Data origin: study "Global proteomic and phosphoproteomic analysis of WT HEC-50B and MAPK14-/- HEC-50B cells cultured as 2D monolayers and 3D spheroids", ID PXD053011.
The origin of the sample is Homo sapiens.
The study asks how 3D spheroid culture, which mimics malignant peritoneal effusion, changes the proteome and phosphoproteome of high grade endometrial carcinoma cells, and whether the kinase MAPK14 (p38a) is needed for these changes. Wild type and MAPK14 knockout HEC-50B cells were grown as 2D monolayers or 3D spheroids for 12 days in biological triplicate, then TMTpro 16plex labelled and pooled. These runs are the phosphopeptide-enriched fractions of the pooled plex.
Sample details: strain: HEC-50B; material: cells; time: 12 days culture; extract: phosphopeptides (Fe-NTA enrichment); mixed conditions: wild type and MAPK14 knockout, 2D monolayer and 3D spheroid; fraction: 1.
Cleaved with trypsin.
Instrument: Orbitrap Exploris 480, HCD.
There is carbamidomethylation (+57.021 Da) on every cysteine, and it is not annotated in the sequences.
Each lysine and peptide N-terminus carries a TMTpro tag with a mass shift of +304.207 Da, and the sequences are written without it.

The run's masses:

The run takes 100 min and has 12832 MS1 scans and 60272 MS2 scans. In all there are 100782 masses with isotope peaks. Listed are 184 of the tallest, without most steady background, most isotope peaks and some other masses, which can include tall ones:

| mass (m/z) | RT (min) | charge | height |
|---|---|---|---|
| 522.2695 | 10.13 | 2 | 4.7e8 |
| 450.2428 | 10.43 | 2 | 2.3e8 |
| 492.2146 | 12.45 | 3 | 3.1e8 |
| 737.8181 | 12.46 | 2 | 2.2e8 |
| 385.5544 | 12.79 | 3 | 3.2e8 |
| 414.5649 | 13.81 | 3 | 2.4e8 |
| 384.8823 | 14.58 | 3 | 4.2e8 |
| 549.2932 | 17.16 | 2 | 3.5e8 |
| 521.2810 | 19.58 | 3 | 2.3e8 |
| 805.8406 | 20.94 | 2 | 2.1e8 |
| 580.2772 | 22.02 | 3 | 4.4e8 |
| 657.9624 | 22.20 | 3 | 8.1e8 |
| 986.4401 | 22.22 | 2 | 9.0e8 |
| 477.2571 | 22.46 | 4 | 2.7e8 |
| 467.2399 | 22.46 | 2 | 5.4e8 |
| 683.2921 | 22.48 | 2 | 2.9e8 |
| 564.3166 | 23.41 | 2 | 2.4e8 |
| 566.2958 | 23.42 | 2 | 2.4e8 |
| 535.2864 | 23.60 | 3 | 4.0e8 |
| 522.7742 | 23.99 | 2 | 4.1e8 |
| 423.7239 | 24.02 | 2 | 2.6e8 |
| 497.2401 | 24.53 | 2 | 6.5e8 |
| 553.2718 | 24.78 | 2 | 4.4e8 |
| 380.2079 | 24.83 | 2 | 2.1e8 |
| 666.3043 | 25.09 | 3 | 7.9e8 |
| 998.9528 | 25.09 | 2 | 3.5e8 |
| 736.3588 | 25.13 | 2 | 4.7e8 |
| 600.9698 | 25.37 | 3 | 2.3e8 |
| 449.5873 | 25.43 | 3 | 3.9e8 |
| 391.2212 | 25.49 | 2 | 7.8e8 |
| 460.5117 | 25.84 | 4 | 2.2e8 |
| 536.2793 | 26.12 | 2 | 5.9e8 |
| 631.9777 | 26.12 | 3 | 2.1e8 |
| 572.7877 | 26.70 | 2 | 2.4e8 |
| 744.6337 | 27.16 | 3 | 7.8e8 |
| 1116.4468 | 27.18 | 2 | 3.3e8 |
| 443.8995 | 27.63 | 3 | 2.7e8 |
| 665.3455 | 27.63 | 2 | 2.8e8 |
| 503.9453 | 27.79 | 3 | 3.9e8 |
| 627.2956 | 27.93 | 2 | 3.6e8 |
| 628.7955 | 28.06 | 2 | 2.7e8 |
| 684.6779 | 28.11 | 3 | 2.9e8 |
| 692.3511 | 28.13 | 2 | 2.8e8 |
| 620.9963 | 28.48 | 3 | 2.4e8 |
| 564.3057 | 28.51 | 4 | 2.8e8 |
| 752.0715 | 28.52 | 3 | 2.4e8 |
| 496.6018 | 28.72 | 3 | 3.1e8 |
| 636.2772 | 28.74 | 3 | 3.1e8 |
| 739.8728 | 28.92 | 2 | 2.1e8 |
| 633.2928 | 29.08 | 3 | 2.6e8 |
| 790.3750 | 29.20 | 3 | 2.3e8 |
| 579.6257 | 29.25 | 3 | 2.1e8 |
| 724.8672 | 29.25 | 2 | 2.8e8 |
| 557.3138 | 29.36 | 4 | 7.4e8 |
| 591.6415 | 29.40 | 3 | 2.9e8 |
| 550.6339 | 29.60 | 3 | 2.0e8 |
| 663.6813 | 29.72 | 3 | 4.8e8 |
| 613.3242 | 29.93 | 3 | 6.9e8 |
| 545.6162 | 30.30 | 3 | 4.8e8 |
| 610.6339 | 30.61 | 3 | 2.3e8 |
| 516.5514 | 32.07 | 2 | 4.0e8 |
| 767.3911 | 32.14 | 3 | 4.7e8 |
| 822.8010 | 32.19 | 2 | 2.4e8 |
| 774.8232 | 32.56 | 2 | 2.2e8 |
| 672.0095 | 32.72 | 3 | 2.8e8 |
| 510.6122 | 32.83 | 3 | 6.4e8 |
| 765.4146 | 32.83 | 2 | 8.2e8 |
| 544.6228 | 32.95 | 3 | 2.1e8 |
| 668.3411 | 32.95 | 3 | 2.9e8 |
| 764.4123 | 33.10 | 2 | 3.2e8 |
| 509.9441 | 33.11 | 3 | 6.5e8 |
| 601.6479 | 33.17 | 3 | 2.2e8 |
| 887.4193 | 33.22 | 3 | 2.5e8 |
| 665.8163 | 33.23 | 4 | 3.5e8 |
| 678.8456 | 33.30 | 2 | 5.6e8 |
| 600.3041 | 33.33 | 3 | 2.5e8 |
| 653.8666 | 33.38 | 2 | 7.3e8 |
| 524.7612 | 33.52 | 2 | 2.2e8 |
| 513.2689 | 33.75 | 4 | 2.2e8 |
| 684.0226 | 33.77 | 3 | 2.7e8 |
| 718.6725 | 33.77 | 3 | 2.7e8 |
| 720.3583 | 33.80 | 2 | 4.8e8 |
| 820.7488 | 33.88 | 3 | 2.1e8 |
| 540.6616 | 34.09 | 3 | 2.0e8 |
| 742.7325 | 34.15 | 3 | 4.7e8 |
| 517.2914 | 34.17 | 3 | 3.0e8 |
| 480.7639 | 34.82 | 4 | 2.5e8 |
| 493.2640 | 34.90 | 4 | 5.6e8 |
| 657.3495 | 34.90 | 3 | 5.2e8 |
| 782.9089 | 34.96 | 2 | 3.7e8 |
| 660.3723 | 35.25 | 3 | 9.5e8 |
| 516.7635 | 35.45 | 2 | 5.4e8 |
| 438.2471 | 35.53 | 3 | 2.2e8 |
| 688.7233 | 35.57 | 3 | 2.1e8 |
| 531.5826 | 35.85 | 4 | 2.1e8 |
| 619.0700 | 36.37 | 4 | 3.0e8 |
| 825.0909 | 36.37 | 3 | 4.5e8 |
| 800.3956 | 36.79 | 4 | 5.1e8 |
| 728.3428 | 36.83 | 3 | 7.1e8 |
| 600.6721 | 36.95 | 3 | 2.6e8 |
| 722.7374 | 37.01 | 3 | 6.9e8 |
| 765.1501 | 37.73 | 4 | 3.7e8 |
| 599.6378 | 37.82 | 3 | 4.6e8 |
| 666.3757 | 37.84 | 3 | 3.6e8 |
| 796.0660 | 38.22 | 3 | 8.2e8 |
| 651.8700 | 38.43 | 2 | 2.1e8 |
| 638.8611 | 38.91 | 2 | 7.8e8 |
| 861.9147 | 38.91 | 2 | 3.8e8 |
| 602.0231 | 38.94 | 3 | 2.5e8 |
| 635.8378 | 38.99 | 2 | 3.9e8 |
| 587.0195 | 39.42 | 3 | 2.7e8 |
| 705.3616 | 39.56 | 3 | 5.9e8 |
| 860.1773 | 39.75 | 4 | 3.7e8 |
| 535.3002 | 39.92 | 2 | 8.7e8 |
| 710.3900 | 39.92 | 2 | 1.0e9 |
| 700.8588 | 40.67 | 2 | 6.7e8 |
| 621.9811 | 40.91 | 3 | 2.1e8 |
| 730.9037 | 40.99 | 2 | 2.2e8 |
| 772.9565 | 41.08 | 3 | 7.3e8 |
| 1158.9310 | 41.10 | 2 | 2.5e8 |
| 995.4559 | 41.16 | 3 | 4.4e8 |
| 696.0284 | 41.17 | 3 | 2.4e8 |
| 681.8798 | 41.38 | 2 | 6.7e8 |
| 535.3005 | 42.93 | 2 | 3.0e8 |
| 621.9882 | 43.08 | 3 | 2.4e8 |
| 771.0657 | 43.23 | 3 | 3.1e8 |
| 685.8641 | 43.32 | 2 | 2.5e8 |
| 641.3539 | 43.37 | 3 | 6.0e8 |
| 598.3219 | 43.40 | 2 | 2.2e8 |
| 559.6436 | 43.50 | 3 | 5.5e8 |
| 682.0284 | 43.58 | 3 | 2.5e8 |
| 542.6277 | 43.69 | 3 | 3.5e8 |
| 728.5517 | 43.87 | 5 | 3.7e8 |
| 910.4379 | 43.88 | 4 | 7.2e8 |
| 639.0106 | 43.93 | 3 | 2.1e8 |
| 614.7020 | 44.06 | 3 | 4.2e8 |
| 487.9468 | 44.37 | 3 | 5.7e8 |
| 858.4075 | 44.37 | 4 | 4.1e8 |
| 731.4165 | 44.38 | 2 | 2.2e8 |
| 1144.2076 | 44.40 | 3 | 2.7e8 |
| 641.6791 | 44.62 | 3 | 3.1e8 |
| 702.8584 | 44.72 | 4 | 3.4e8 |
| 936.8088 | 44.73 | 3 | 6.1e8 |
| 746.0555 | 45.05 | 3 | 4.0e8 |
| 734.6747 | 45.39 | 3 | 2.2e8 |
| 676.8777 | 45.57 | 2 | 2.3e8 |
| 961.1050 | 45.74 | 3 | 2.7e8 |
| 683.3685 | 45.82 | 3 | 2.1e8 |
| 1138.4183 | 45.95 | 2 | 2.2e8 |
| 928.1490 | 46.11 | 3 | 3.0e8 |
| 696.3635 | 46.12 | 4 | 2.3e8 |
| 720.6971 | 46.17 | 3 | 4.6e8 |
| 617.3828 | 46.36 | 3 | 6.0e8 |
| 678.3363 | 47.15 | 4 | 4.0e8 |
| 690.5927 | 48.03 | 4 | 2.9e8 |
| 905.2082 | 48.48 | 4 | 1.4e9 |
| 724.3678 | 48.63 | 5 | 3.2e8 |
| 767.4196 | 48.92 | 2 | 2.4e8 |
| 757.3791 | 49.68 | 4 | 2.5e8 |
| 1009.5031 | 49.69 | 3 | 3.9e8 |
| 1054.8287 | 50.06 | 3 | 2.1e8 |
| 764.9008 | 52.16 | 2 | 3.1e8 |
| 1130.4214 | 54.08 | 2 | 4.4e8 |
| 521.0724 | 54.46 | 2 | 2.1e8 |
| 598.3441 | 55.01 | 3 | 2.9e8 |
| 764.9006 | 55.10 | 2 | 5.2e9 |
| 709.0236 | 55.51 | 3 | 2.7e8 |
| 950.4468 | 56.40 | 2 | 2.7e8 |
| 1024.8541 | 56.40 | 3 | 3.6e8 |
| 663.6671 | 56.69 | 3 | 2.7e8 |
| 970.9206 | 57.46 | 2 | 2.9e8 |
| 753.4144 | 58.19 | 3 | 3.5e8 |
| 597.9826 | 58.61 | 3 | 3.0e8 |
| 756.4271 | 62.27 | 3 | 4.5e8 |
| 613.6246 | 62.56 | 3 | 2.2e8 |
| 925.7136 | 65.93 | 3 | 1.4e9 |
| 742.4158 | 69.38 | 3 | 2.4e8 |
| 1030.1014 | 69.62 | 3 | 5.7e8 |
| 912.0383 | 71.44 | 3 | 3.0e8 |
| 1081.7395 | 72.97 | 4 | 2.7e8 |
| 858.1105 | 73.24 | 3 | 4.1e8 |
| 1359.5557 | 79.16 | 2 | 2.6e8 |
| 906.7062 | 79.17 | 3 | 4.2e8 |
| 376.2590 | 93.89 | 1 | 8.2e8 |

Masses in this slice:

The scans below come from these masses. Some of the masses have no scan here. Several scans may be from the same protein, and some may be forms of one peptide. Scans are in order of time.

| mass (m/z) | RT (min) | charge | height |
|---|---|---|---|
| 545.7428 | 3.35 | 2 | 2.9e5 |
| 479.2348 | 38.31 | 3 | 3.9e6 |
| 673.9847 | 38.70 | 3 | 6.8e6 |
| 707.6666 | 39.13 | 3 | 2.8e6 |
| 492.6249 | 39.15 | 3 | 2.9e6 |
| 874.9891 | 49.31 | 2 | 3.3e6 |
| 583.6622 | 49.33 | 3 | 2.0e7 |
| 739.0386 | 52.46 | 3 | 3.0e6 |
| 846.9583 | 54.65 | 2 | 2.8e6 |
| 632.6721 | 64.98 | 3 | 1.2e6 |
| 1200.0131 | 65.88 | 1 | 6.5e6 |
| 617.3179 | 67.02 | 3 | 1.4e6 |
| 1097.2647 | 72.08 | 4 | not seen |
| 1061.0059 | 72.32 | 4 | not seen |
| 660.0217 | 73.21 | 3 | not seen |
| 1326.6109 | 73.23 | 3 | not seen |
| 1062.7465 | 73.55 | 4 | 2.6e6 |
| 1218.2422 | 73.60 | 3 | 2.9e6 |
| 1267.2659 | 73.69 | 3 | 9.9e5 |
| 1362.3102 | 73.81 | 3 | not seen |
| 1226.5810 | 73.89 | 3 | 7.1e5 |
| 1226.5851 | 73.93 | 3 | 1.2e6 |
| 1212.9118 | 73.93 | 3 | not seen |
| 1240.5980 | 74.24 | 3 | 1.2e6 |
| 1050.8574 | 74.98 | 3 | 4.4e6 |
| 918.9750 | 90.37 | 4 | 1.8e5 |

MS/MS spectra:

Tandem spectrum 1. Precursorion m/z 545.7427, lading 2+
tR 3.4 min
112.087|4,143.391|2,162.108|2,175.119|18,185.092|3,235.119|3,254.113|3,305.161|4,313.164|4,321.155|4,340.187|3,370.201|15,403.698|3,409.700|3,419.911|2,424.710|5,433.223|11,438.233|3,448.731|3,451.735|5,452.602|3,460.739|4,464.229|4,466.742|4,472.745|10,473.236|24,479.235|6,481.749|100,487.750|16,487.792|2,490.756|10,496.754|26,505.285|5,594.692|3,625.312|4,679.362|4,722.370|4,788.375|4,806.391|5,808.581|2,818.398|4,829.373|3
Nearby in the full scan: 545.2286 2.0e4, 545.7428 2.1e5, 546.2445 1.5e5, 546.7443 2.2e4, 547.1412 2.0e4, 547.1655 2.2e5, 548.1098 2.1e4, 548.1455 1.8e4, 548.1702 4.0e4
Shortlist: no peptide assigned

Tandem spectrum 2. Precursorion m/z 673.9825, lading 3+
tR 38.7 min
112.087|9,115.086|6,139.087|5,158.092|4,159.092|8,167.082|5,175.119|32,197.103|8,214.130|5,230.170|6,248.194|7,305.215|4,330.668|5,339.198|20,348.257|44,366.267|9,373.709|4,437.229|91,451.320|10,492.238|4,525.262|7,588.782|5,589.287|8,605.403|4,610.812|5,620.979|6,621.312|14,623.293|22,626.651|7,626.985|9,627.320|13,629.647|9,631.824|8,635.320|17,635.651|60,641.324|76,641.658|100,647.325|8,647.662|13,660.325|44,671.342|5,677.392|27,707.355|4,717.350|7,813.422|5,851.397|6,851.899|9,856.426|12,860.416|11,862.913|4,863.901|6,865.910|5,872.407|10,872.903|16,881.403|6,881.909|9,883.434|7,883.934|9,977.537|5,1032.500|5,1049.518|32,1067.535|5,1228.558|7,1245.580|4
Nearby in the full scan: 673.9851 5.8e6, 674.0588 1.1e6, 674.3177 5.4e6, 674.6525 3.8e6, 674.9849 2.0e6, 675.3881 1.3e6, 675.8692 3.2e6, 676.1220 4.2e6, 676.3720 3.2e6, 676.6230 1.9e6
Shortlist: {"RTDS[Phospho]TSDGRPAWMR": "moderate, 80%"}
Matched peaks: immonium R-NH3 = 112.09; y1-NH3 = 158.09; immonium W = 159.09; y1 = 175.12; GR internal = 214.13; cleaved tag = 305.22; y5^2+ = 330.67; b3^2+ = 339.20; b4-H3PO4^2+ = 373.71; y7^2+ = 437.23; y3 = 492.24; b7-H3PO4^2+ = 525.26; y10^2+ = 588.78; y11-H3PO4^2+ = 623.29; b9-H3PO4^2+ = 631.82; prec-H3PO4^3+ = 641.32; prec-H3PO4^3+ M+1 = 641.66; y5 = 660.33; b3 = 677.39; y7-NH3 = 856.43; b7-H3PO4 = 1049.52; y11-H3PO4 = 1245.58

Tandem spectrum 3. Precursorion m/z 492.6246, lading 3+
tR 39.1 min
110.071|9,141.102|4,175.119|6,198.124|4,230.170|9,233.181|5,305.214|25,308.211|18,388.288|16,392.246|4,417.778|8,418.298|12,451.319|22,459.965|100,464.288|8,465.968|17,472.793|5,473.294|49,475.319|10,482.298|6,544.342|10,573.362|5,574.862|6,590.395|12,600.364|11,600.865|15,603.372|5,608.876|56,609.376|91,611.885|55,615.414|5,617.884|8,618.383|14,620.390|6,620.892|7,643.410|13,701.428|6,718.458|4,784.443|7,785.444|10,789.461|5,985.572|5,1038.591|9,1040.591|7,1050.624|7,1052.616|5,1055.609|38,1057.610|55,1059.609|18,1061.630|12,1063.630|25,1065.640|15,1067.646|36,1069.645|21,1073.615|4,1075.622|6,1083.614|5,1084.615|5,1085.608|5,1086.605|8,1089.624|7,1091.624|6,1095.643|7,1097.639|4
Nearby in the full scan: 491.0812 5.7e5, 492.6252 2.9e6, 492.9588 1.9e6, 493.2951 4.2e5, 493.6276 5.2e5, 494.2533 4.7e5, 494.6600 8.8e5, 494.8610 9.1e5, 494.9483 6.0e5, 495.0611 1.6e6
Shortlist: {"LGS[Phospho]VQRK": "strong, 85%"}
Matched peaks: cleaved tag = 305.21; y4^2+ = 417.78; b1 = 418.30; y1 = 451.32; prec-H3PO4^3+ = 459.97; b6-H3PO4^2+ = 464.29; b2 = 475.32; b3-H3PO4 = 544.34; y2-NH3 = 590.40; b4-H3PO4 = 643.41; y3-NH3 = 718.46

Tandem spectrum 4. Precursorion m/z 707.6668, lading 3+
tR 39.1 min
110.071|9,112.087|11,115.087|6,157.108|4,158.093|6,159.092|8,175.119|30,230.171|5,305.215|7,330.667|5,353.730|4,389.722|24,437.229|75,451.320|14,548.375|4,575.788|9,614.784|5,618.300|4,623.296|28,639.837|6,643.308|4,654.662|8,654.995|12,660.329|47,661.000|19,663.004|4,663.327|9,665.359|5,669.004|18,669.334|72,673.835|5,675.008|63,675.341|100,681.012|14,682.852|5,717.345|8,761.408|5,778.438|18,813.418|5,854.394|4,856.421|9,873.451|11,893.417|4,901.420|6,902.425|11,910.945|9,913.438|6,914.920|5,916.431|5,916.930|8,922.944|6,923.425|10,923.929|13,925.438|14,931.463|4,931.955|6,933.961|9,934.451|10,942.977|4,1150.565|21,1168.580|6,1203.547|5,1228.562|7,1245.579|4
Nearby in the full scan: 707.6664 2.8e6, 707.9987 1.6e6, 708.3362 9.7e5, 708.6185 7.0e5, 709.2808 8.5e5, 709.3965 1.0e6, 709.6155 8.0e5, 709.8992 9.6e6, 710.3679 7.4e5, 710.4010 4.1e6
Shortlist: {"TRTDS[Phospho]TSDGRPAWMR": "weak, 55%", "TRTDST[Phospho]SDGRPAWMR": "very weak, 20%", "TRTDSTS[Phospho]DGRPAWMR": "very weak, 10%"}
Matched peaks (best match): immonium R-NH3 = 112.09; y1-H2O = 157.11; y1-NH3 = 158.09; immonium W = 159.09; y1 = 175.12; cleaved tag = 305.22; y5^2+ = 330.67; b4^2+ = 389.72; y7^2+ = 437.23; b8-H3PO4^2+ = 575.79; y11-H3PO4^2+ = 623.30; y5-NH3 = 643.31; y5 = 660.33; prec-H3PO4^3+ = 675.01; prec-H3PO4^3+ M+1 = 675.34; b4-NH3 = 761.41; b4 = 778.44; y7-NH3 = 856.42; y7 = 873.45; b8-H3PO4 = 1150.57; y11-H3PO4 = 1245.58

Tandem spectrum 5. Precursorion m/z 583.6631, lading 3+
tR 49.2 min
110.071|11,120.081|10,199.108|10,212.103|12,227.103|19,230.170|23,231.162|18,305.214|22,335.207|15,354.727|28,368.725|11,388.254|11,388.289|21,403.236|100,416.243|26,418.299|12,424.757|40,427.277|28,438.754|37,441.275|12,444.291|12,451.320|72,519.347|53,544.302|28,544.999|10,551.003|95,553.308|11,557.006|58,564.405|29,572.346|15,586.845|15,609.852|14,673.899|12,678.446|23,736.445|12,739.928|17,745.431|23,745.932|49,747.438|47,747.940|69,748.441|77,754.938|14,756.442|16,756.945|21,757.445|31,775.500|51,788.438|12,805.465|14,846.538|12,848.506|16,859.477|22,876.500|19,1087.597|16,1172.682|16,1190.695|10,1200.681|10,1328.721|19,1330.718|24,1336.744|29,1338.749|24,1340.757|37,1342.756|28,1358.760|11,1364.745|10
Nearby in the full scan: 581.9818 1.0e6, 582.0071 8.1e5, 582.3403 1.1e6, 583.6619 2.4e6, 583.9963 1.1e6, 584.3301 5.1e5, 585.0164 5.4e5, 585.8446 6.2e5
Shortlist: {"RQFS[Phospho]APNLK": "strong, 90%"}
Matched peaks: immonium F = 120.08; b1^2+ = 231.16; cleaved tag = 305.21; b3^2+ = 368.73; y4^2+ = 388.25; b4-H3PO4^2+ = 403.24; b5-H3PO4^2+ = 438.75; y1 = 451.32; b7-H3PO4^2+ = 544.30; prec-H3PO4^3+ = 551.00; y2 = 564.41; b2-NH3 = 572.35; y3 = 678.45; b3 = 736.45; y4 = 775.50; b4-H3PO4 = 805.47; y5 = 846.54; b5-H3PO4 = 876.50; b7-H3PO4 = 1087.60; y8-H3PO4 = 1190.70; b8-H3PO4 = 1200.68

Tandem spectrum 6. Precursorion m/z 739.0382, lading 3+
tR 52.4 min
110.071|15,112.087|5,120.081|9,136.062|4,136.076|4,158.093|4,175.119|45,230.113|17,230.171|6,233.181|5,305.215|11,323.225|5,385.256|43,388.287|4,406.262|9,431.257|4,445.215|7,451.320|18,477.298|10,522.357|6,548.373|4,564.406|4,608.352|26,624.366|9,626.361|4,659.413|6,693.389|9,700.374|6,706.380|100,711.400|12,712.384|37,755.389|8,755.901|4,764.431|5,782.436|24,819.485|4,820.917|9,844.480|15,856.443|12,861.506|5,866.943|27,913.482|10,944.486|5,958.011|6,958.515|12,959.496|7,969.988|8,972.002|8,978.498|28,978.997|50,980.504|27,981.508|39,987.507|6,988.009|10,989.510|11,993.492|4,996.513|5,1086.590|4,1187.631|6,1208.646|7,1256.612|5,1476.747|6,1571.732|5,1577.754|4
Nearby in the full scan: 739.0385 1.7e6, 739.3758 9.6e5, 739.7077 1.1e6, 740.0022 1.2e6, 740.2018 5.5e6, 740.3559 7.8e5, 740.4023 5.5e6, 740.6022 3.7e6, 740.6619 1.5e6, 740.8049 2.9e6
Shortlist: {"TAFSAMTQNPRPGS[Phospho]PLR": "very strong, 99%"}
Matched peaks: immonium R-NH3 = 112.09; immonium F = 120.08; y1-NH3 = 158.09; y1 = 175.12; TQ internal = 230.11; cleaved tag = 305.22; y3 = 385.26; b1 = 406.26; y8-H3PO4^2+ = 431.26; b2 = 477.30; y6-H3PO4 = 608.35; b3 = 624.37; b4-H2O = 693.39; prec-H3PO4^3+ = 706.38; b4 = 711.40; b11^2+ = 755.39; b5-H2O = 764.43; b5 = 782.44; y15-H3PO4^2+ = 820.92; y16-H3PO4^2+ = 856.44; y8-H3PO4 = 861.51; b14-H3PO4^2+ = 866.94; b6 = 913.48; b16-H3PO4^2+ = 972.00; b7-H2O = 996.51

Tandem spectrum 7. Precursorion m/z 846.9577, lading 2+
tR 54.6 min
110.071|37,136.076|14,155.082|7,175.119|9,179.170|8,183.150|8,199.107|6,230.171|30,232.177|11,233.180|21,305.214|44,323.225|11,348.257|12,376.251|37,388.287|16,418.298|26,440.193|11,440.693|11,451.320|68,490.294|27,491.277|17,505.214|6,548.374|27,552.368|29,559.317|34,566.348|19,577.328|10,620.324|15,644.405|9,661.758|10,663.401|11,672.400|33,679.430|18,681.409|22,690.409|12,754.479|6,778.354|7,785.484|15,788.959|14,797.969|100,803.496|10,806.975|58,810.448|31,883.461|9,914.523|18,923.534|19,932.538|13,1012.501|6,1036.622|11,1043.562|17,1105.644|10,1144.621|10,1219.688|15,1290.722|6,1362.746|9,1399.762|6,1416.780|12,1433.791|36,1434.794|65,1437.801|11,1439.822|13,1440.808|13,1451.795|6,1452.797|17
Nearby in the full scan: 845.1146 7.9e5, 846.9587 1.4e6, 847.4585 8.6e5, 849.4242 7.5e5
Shortlist: {"ANS[Phospho]LLEETK": "very strong, 99%"}
Matched peaks: cleaved tag = 305.21; a1 = 348.26; b1 = 376.25; y1 = 451.32; b2 = 490.29; y2 = 552.37; b3-H3PO4 = 559.32; y3-H2O = 663.40; b4-H3PO4 = 672.40; y3 = 681.41; b5-H3PO4 = 785.48; prec-H3PO4^2+ = 797.97; y4 = 810.45; b5 = 883.46; b6-H3PO4 = 914.52; y5 = 923.53; b6 = 1012.50; y6 = 1036.62; b7-H3PO4 = 1043.56; y7-H3PO4 = 1105.64; b8-H3PO4 = 1144.62; y8-H3PO4 = 1219.69

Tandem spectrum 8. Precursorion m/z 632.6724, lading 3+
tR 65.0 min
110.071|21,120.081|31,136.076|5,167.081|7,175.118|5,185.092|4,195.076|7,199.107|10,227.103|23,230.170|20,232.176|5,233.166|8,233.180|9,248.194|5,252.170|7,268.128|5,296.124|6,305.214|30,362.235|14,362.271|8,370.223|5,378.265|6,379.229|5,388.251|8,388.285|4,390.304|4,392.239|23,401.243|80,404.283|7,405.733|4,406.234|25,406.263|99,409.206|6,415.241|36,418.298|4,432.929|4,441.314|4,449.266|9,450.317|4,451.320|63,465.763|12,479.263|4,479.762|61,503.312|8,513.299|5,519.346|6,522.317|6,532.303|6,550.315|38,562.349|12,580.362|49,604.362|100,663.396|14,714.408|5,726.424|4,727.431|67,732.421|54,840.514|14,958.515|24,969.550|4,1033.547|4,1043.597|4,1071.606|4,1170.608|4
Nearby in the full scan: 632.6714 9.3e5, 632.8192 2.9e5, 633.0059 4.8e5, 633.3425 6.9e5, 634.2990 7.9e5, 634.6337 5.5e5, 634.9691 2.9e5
Shortlist: {"SGTLS[Phospho]PEIFEK": "very strong, 99%"}
Matched peaks: immonium F = 120.08; cleaved tag = 305.21; b2 = 449.27; y1 = 451.32; a3 = 522.32; b3-H2O = 532.30; b3 = 550.32; y2-H2O = 562.35; y2 = 580.36; b4 = 663.40; y3 = 727.43; b5-H3PO4 = 732.42; y4 = 840.51; b7-H3PO4 = 958.52; y5 = 969.55; b8-H3PO4 = 1071.61

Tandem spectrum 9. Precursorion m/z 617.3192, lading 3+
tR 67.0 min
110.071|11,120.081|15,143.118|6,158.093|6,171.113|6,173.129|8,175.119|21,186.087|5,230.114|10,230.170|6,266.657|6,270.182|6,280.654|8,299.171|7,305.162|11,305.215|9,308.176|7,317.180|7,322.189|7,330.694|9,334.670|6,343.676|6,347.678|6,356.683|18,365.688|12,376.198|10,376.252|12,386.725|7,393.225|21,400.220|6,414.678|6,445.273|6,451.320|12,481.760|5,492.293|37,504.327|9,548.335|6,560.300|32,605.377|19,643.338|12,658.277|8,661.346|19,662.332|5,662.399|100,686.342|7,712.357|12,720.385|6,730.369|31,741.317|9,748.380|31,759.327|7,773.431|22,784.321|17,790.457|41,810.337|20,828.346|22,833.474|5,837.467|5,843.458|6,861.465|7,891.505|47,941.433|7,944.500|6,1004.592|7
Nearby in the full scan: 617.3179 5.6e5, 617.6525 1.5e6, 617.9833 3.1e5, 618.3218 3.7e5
Shortlist: {"AS[Phospho]DTSLTQGIVAFR": "very strong, 99%"}
Matched peaks: immonium F = 120.08; GI-CO internal = 143.12; y1-NH3 = 158.09; GI internal = 171.11; y1 = 175.12; QG internal = 186.09; TQ internal = 230.11; GIV internal = 270.18; QGI internal = 299.17; y2-NH3 = 305.16; cleaved tag = 305.22; y2 = 322.19; y3-NH3 = 376.20; b1 = 376.25; y3 = 393.23; LTQG internal = 400.22; b2-H3PO4 = 445.27; y4 = 492.29; b3-H3PO4 = 560.30; y5 = 605.38; b3 = 658.28; b4-H3PO4 = 661.35; y6 = 662.40; b4-H2O = 741.32; b5-H3PO4 = 748.38; b4 = 759.33; y7-NH3 = 773.43; y7 = 790.46; b5-H2O = 828.35; b6-H3PO4 = 861.47; y8 = 891.51; b6-H2O = 941.43; y9 = 1004.59

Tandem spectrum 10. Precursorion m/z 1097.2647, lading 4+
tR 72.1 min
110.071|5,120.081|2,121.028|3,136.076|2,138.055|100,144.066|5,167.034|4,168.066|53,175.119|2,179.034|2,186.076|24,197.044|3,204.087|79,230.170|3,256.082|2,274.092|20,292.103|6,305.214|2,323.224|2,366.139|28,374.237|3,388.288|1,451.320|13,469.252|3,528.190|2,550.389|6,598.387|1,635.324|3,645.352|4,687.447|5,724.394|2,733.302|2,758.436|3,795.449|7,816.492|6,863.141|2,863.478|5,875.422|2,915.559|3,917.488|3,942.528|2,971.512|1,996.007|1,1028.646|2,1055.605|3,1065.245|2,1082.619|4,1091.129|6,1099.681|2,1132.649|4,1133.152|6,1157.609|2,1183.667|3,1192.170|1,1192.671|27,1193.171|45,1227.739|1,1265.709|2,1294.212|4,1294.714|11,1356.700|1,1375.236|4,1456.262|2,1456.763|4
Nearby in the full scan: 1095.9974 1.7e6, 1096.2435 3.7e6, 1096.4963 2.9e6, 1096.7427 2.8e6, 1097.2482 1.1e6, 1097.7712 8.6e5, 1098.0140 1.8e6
Shortlist: {"TNSTFVQALVEHVK, glycosylated (about 2205 Da of glycan, composition uncertain)": "strong, 90%"}
Matched peaks: immonium H = 110.07; immonium F = 120.08; ox HexNAc fragment = 138.06; ox HexNAc fragment = 144.07; ox HexNAc-2H2O = 168.07; ox HexNAc-H2O = 186.08; ox HexNAc = 204.09; ox NeuAc-H2O = 274.09; ox NeuAc = 292.10; cleaved tag = 305.21; ox HexHexNAc = 366.14; y1 = 451.32; ox Hex2HexNAc = 528.19; y2 = 550.39; y3 = 687.45; Y1^3+ = 795.45; y4 = 816.49; Y2^3+ = 863.14; Y2^3+ M+1 = 863.48; y5 = 915.56; y6 = 1028.65; Y0^2+ = 1091.13; y7 = 1099.68; Y1^2+ = 1192.67; Y1^2+ M+1 = 1193.17; y8 = 1227.74; Y2^2+ = 1294.21; Y2^2+ M+1 = 1294.71; Y3^2+ = 1375.24; Y4^2+ = 1456.26; Y4^2+ M+1 = 1456.76

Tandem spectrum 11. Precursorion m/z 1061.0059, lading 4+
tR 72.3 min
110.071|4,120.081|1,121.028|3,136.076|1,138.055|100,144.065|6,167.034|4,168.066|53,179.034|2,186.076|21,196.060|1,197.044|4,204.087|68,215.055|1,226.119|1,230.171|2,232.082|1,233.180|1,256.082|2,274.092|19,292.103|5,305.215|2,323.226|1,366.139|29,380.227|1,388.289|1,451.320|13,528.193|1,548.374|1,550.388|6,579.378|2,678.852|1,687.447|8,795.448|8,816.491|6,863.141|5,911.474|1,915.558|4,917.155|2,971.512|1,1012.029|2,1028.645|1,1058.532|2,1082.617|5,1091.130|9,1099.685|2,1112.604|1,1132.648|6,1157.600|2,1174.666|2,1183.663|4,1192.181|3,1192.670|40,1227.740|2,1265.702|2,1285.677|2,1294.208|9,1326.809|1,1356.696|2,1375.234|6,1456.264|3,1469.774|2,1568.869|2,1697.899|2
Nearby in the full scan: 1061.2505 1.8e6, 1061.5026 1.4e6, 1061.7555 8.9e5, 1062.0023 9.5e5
Shortlist: {"TN[Glycan:HexNAc4Hex5Fuc1NeuAc1]STFVQALVEHVK": "strong, 90%"}
Matched peaks: immonium H = 110.07; immonium F = 120.08; ox HexNAc fragment = 138.06; ox HexNAc fragment = 144.07; ox HexNAc-2H2O = 168.07; ox HexNAc-H2O = 186.08; ox HexNAc = 204.09; ox NeuAc-H2O = 274.09; ox NeuAc = 292.10; cleaved tag = 305.22; ox HexHexNAc = 366.14; y1 = 451.32; ox Hex2HexNAc = 528.19; y2 = 550.39; y3 = 687.45; Y1^3+ = 795.45; y4 = 816.49; Y2^3+ = 863.14; y5 = 915.56; Y3^3+ = 917.16; y6 = 1028.65; Y0^2+ = 1091.13; y7 = 1099.69; Y1^2+ = 1192.67; y8 = 1227.74; Y1+Fuc^2+ = 1265.70; Y2^2+ = 1294.21; y9 = 1326.81; Y3^2+ = 1375.23; Y4^2+ = 1456.26

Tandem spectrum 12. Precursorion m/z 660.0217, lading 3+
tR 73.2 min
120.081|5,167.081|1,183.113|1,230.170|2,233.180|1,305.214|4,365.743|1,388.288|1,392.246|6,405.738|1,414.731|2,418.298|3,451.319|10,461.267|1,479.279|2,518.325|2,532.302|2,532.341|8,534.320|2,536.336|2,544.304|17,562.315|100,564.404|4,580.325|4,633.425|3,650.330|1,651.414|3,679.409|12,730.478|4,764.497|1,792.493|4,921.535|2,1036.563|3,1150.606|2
Shortlist: {"LNFLEDNPS[Phospho]LK": "very strong, 99%"}
Matched peaks: immonium F = 120.08; cleaved tag = 305.21; y4-H3PO4^2+ = 365.74; y4^2+ = 414.73; b1 = 418.30; y1 = 451.32; b2 = 532.34; y2 = 564.40; y3-H3PO4 = 633.43; y8^2+ = 650.33; a3 = 651.41; b3 = 679.41; y4-H3PO4 = 730.48; a4 = 764.50; b4 = 792.49; b5 = 921.54; b6 = 1036.56; b7 = 1150.61

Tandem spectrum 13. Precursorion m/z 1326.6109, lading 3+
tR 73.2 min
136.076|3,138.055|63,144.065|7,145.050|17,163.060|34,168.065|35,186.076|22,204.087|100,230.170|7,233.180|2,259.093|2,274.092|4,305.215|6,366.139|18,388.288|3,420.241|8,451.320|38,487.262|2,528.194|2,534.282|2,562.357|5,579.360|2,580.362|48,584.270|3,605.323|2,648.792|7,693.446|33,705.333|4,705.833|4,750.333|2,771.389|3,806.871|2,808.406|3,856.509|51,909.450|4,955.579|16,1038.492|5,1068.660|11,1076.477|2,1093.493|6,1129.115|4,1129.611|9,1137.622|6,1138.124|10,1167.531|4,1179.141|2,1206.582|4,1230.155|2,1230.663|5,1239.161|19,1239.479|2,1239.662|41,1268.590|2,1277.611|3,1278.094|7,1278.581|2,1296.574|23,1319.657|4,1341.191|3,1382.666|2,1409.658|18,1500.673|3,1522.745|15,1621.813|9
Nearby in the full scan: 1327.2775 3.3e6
Shortlist: {"DNATEEEILVYLEK plus an N-glycan near 1703 Da; its composition is open, taking the precursor as the M+1 isotope peak": "strong, 90%"}
Matched peaks: immonium Y = 136.08; ox HexNAc fragment = 138.06; ox HexNAc fragment = 144.07; ox HexNAc-2H2O = 168.07; ox HexNAc-H2O = 186.08; ox HexNAc = 204.09; EE internal = 259.09; cleaved tag = 305.22; ox HexHexNAc = 366.14; b1 = 420.24; y1 = 451.32; ox Hex2HexNAc = 528.19; b2 = 534.28; y2-H2O = 562.36; y2 = 580.36; b3 = 605.32; y3 = 693.45; y4 = 856.51; y5 = 955.58; y6 = 1068.66; b7-NH3 = 1076.48; b7 = 1093.49; Y0^2+ = 1137.62; Y0^2+ M+1 = 1138.12; b8 = 1206.58; Y1^2+ = 1239.16; Y1^2+ M+1 = 1239.66; b9 = 1319.66

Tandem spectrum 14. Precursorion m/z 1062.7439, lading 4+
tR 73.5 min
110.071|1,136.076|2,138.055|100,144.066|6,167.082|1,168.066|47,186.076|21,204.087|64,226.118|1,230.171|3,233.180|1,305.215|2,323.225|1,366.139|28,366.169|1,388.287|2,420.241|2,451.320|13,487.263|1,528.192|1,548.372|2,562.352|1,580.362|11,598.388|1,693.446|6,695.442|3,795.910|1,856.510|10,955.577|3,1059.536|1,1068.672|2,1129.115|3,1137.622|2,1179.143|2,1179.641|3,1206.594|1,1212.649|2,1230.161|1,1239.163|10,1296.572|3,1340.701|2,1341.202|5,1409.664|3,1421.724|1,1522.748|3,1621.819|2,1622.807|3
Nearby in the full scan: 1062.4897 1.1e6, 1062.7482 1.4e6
Shortlist: {"DNATEEEILVYLEK, glycosylated (about 1972 Da of glycan, composition uncertain), taking the precursor as the M+2 isotope peak": "strong, 90%"}
Matched peaks: immonium Y = 136.08; ox HexNAc fragment = 138.06; ox HexNAc fragment = 144.07; ox HexNAc-2H2O = 168.07; ox HexNAc-H2O = 186.08; ox HexNAc = 204.09; cleaved tag = 305.22; ox HexHexNAc = 366.14; b1 = 420.24; y1 = 451.32; ox Hex2HexNAc = 528.19; y2-H2O = 562.35; y2 = 580.36; y3 = 693.45; y4 = 856.51; y5 = 955.58; y6 = 1068.67; Y0^2+ = 1137.62; Y1^2+ = 1239.16; Y2^2+ = 1340.70; Y2^2+ M+1 = 1341.20; Y3^2+ = 1421.72

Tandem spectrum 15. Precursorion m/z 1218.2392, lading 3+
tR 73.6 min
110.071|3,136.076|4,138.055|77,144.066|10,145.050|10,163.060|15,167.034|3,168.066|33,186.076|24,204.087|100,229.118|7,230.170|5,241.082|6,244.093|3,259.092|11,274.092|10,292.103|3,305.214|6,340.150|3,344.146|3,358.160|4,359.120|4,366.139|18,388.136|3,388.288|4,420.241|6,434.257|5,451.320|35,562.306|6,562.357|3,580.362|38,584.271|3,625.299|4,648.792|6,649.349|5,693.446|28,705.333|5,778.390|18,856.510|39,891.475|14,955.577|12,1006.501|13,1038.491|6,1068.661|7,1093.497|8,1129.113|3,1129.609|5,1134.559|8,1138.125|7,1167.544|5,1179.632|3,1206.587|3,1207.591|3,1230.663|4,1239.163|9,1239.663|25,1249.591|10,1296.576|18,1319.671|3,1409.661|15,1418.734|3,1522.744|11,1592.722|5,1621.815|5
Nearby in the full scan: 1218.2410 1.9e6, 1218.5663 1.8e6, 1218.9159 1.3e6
Shortlist: unassigned

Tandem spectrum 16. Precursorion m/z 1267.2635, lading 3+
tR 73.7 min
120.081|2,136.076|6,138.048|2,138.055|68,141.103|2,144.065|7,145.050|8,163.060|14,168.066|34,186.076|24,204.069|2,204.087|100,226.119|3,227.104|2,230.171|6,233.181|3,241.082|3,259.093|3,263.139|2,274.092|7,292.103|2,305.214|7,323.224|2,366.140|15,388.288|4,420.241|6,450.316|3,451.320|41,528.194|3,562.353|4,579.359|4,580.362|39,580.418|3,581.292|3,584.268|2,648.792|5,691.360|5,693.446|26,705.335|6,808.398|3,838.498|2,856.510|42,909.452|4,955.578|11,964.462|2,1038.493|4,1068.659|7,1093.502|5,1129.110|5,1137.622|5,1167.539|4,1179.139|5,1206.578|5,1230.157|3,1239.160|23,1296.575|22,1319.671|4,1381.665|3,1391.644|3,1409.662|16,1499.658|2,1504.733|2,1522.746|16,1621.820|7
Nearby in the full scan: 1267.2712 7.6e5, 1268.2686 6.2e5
Shortlist: {"DNATEEEILVYLEK carrying about 1525 Da of N-glycan of unsettled composition, taking the precursor as the M+1 isotope peak": "strong, 90%"}
Matched peaks: immonium Y = 136.08; ox HexNAc fragment = 138.06; ox HexNAc fragment = 144.07; ox HexNAc-2H2O = 168.07; ox HexNAc-H2O = 186.08; ox HexNAc = 204.09; EE-H2O internal = 241.08; EE internal = 259.09; VY internal = 263.14; cleaved tag = 305.21; ox HexHexNAc = 366.14; b1 = 420.24; y1 = 451.32; ox Hex2HexNAc = 528.19; y2-H2O = 562.35; y2 = 580.36; y3 = 693.45; y4-H2O = 838.50; y4 = 856.51; y5 = 955.58; b6 = 964.46; y6 = 1068.66; b7 = 1093.50; Y0^2+ = 1137.62; b8 = 1206.58; Y1^2+ = 1239.16; b9 = 1319.67

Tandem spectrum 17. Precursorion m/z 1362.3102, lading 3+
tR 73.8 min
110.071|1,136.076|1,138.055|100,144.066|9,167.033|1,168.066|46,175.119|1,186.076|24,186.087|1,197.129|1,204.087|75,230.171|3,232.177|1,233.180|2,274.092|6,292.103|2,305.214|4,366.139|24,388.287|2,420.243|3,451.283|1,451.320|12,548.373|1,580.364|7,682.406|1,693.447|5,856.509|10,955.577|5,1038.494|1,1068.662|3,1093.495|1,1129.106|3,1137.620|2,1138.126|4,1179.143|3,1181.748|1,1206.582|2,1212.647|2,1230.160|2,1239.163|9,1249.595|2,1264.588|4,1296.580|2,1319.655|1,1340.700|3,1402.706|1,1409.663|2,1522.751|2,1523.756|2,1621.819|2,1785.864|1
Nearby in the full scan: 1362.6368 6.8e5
Shortlist: {"DNATEEEILVYLEK carrying about 1810 Da of N-glycan of unsettled composition, taking the precursor as the M+1 isotope peak": "strong, 90%"}
Matched peaks: immonium Y = 136.08; ox HexNAc fragment = 138.06; ox HexNAc fragment = 144.07; ox HexNAc-2H2O = 168.07; ox HexNAc-H2O = 186.08; NA internal = 186.09; ox HexNAc = 204.09; cleaved tag = 305.21; ox HexHexNAc = 366.14; b1 = 420.24; y1 = 451.32; y2 = 580.36; y3 = 693.45; y4 = 856.51; y5 = 955.58; y6 = 1068.66; b7 = 1093.50; Y0^2+ = 1137.62; Y0^2+ M+1 = 1138.13; y7 = 1181.75; b8 = 1206.58; Y1^2+ = 1239.16; b9 = 1319.66; Y2^2+ = 1340.70

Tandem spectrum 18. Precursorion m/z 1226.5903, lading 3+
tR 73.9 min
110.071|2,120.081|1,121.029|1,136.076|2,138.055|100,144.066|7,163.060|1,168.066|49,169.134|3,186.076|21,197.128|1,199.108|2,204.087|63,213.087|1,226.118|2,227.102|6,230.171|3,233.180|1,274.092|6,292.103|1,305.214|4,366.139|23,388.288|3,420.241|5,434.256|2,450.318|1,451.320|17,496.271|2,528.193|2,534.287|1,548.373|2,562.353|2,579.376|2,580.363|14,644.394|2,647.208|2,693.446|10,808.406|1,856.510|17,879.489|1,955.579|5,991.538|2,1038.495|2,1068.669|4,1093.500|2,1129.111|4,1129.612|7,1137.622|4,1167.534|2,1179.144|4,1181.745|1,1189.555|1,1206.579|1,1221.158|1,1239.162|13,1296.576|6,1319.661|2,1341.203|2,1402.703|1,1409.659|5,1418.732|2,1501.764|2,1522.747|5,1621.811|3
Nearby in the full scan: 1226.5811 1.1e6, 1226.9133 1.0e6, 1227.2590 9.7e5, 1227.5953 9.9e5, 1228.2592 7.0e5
Shortlist: {"DNATEEEILVYLEK plus an N-glycan near 1404 Da; its composition is open": "strong, 90%"}
Matched peaks: immonium Y = 136.08; ox HexNAc fragment = 138.06; ox HexNAc fragment = 144.07; ox HexNAc-2H2O = 168.07; ox HexNAc-H2O = 186.08; ox HexNAc = 204.09; cleaved tag = 305.21; ox HexHexNAc = 366.14; b1 = 420.24; y1 = 451.32; ox Hex2HexNAc = 528.19; b2 = 534.29; y2-H2O = 562.35; y2 = 580.36; y3 = 693.45; y4 = 856.51; y5 = 955.58; y6 = 1068.67; b7 = 1093.50; Y0^2+ = 1137.62; y7 = 1181.75; b8-NH3 = 1189.56; b8 = 1206.58; Y1^2+ = 1239.16; b9 = 1319.66; b10 = 1418.73

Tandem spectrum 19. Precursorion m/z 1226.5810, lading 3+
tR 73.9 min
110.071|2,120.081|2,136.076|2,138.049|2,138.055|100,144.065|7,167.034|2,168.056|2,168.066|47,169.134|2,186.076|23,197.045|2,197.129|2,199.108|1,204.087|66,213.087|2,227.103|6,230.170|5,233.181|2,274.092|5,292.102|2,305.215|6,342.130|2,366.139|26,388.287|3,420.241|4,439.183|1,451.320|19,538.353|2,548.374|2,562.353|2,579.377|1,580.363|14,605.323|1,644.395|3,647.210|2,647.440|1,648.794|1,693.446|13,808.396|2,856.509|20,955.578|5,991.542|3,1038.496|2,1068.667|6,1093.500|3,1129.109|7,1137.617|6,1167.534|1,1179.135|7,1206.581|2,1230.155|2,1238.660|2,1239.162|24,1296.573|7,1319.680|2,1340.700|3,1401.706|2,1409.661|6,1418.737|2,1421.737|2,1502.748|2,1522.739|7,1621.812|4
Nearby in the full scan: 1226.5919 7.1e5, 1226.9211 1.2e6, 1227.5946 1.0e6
Shortlist: {"DNATEEEILVYLEK carrying about 1403 Da of N-glycan of unsettled composition": "strong, 90%"}
Matched peaks: immonium Y = 136.08; ox HexNAc fragment = 138.06; ox HexNAc fragment = 144.07; ox HexNAc-2H2O = 168.07; ox HexNAc-H2O = 186.08; ox HexNAc = 204.09; cleaved tag = 305.22; ox HexHexNAc = 366.14; b1 = 420.24; y1 = 451.32; y2-H2O = 562.35; y2 = 580.36; b3 = 605.32; y3 = 693.45; y4 = 856.51; y5 = 955.58; y6 = 1068.67; b7 = 1093.50; Y0^2+ = 1137.62; b8 = 1206.58; Y1^2+ = 1239.16; Y2^2+ = 1340.70; b10-NH3 = 1401.71; b10 = 1418.74; Y3^2+ = 1421.74; Y4^2+ = 1502.75

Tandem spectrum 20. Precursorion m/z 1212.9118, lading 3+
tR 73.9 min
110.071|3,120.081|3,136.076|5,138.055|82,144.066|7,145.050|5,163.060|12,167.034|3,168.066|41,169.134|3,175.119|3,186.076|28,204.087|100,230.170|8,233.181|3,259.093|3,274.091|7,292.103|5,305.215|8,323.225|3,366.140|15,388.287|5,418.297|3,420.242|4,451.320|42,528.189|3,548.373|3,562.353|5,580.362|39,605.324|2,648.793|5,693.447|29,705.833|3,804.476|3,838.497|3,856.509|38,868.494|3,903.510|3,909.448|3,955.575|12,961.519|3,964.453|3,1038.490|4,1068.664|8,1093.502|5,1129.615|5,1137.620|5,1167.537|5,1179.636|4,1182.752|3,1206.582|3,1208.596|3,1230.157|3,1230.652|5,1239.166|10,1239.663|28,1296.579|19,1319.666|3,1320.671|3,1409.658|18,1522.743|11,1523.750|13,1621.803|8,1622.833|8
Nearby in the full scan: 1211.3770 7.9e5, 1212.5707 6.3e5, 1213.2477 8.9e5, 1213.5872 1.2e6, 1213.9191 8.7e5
Shortlist: {"DNATEEEILVYLEK carrying about 1362 Da of N-glycan of unsettled composition": "strong, 90%"}
Matched peaks: immonium Y = 136.08; ox HexNAc fragment = 138.06; ox HexNAc fragment = 144.07; ox HexNAc-2H2O = 168.07; ox HexNAc-H2O = 186.08; ox HexNAc = 204.09; EE internal = 259.09; cleaved tag = 305.22; ox HexHexNAc = 366.14; b1 = 420.24; y1 = 451.32; ox Hex2HexNAc = 528.19; y2-H2O = 562.35; y2 = 580.36; b3 = 605.32; y3 = 693.45; y4-H2O = 838.50; y4 = 856.51; y5 = 955.58; b6 = 964.45; y6 = 1068.66; b7 = 1093.50; Y0^2+ = 1137.62; b8 = 1206.58; Y1^2+ = 1239.17; Y1^2+ M+1 = 1239.66; b9 = 1319.67; b9 M+1 = 1320.67

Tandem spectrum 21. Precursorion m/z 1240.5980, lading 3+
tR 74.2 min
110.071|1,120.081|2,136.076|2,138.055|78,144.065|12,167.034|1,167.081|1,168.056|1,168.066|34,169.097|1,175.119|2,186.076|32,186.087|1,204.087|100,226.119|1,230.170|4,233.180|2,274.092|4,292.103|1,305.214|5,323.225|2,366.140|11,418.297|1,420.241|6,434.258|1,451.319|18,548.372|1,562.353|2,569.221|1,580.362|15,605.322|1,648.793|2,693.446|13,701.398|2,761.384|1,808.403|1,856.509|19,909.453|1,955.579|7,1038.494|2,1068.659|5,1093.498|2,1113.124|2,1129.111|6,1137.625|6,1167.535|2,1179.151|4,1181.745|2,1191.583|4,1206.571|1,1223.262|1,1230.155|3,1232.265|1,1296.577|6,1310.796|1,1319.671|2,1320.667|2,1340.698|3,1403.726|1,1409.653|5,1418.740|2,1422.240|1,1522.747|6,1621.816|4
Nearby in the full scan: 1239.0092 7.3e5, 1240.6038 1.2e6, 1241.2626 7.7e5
Shortlist: {"DNATEEEILVYLEK with an N-glycan of about 1445 Da, composition not settled, taking the precursor as the M+1 isotope peak": "strong, 90%"}
Matched peaks: immonium Y = 136.08; ox HexNAc fragment = 138.06; ox HexNAc fragment = 144.07; ox HexNAc-2H2O = 168.07; ox HexNAc-H2O = 186.08; NA internal = 186.09; ox HexNAc = 204.09; cleaved tag = 305.21; ox HexHexNAc = 366.14; b1 = 420.24; y1 = 451.32; y2-H2O = 562.35; y2 = 580.36; b3 = 605.32; y3 = 693.45; y4 = 856.51; y5 = 955.58; y6 = 1068.66; b7 = 1093.50; Y0^2+ = 1137.63; y7 = 1181.75; b8 = 1206.57; y8 = 1310.80; b9 = 1319.67; b9 M+1 = 1320.67; Y2^2+ = 1340.70; b10 = 1418.74

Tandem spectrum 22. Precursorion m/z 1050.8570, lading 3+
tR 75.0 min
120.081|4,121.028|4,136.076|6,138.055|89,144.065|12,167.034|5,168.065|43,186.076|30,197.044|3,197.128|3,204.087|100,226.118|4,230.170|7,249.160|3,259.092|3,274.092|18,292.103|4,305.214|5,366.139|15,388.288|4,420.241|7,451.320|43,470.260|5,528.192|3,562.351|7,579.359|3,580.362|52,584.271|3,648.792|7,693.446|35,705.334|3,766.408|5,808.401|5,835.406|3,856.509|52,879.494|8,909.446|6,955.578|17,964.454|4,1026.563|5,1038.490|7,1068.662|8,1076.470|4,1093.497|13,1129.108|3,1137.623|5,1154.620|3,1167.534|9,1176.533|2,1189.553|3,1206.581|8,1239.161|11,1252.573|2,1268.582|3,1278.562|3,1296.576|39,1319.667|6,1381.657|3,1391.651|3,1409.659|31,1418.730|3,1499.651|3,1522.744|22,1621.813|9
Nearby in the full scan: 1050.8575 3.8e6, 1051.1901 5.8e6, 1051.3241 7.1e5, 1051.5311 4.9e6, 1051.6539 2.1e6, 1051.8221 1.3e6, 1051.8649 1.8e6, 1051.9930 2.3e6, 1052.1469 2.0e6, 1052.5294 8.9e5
Shortlist: {"DNATEEEILVYLEK plus an N-glycan near 876 Da; its composition is open": "strong, 90%"}
Matched peaks: immonium Y = 136.08; ox HexNAc fragment = 138.06; ox HexNAc fragment = 144.07; ox HexNAc-2H2O = 168.07; ox HexNAc-H2O = 186.08; ox HexNAc = 204.09; EE internal = 259.09; cleaved tag = 305.21; ox HexHexNAc = 366.14; b1 = 420.24; y1 = 451.32; ox Hex2HexNAc = 528.19; y2-H2O = 562.35; y2 = 580.36; y3 = 693.45; b5 = 835.41; y4 = 856.51; y5 = 955.58; b6 = 964.45; y6 = 1068.66; b7-NH3 = 1076.47; b7 = 1093.50; Y0^2+ = 1137.62; b8-NH3 = 1189.55; b8 = 1206.58; Y1^2+ = 1239.16; b9 = 1319.67; b10 = 1418.73

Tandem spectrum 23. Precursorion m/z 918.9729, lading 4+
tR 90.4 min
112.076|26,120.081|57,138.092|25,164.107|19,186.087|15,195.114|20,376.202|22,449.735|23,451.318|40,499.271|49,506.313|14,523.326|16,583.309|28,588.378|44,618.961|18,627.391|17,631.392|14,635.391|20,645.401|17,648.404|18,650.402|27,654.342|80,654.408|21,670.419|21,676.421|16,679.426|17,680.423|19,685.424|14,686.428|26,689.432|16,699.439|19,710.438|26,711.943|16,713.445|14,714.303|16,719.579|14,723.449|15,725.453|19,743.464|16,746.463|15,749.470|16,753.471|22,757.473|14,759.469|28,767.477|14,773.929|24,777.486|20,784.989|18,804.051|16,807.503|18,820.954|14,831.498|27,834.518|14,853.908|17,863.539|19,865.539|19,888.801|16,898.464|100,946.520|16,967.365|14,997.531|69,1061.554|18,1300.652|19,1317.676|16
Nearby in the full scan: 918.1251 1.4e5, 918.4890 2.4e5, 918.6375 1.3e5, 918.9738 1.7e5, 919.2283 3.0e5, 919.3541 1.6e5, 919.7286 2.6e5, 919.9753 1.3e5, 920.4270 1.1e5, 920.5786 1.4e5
Shortlist: {"YDAPFVFAEVNADVVDWIQQDDGSVHK": "strong, 90%"}
Matched peaks: immonium F = 120.08; y1 = 451.32; b2 = 583.31; y2 = 588.38; b3 = 654.34; y3-NH3 = 670.42; y5 = 831.50; b5 = 898.46; y6 = 946.52; b6 = 997.53; y7 = 1061.55; y9-NH3 = 1300.65; y9 = 1317.68

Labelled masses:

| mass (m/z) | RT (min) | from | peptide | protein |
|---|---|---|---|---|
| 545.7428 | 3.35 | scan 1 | unassigned | - |
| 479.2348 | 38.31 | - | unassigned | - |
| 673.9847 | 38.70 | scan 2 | RTDS[Phospho]TSDGRPAWMR (uncertain) | DYNC1H1, if the peptide is right |
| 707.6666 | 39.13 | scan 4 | TRTDS[Phospho]TSDGRPAWMR (site uncertain) | DYNC1H1 |
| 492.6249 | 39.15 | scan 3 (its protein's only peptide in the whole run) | LGS[Phospho]VQRK | RLIG1 (rests on one peptide) |
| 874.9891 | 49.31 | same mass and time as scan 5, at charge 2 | RQFS[Phospho]APNLK | - |
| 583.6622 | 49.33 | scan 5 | RQFS[Phospho]APNLK | - |
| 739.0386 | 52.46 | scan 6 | TAFSAMTQNPRPGS[Phospho]PLR | REV3L |
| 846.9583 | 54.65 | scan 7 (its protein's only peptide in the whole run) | ANS[Phospho]LLEETK | PROS1 (rests on one peptide) |
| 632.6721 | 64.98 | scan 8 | SGTLS[Phospho]PEIFEK | REV3L |
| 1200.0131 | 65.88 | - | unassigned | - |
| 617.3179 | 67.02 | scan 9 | AS[Phospho]DTSLTQGIVAFR | SIK2 |
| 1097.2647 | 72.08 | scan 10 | TNSTFVQALVEHVK, glycosylated (about 2205 Da of glycan, composition uncertain) | PSAP |
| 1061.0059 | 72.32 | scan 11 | TN[Glycan:HexNAc4Hex5Fuc1NeuAc1]STFVQALVEHVK | PSAP |
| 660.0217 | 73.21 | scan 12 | LNFLEDNPS[Phospho]LK | SIK2 |
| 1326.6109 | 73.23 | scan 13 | DNATEEEILVYLEK with an N-glycan of about 1703 Da, composition not settled, taking the precursor as the M+1 isotope peak | PSAP |
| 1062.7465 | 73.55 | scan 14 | DNATEEEILVYLEK plus an N-glycan near 1972 Da; its composition is open, taking the precursor as the M+2 isotope peak | PSAP |
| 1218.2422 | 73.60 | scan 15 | unassigned | - |
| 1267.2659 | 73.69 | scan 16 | DNATEEEILVYLEK carrying about 1525 Da of N-glycan of unsettled composition, taking the precursor as the M+1 isotope peak | PSAP |
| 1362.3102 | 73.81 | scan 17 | DNATEEEILVYLEK plus an N-glycan near 1810 Da; its composition is open, taking the precursor as the M+1 isotope peak | PSAP |
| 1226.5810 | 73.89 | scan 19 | DNATEEEILVYLEK with an N-glycan of about 1403 Da, composition not settled | PSAP |
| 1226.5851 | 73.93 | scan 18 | DNATEEEILVYLEK carrying about 1404 Da of N-glycan of unsettled composition | PSAP |
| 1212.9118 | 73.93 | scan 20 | DNATEEEILVYLEK with an N-glycan of about 1362 Da, composition not settled | PSAP |
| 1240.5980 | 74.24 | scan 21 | DNATEEEILVYLEK carrying about 1445 Da of N-glycan of unsettled composition, taking the precursor as the M+1 isotope peak | PSAP |
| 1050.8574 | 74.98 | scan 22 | DNATEEEILVYLEK plus an N-glycan near 876 Da; its composition is open | PSAP |
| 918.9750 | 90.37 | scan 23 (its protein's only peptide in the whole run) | YDAPFVFAEVNADVVDWIQQDDGSVHK | TGM2 (rests on one peptide) |

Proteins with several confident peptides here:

- Scans 6 and 8: 2 peptides of DNA polymerase zeta catalytic subunit (REV3L, O60673). These scans cover residues 1720-1730 and 1954-1970 of its 3130 residues.
- Scans 9 and 12: 2 peptides of Serine/threonine-protein kinase SIK2 (SIK2, Q9H0K1). These scans cover residues 526-536 and 586-599 of its 926 residues.
- Scans 10, 11, 13, 14, 16, 17, 18, 19, 20, 21 and 22: 2 peptides of Prosaposin (PSAP, P07602). These scans cover residues 79-92 and 214-227 of its 524 residues.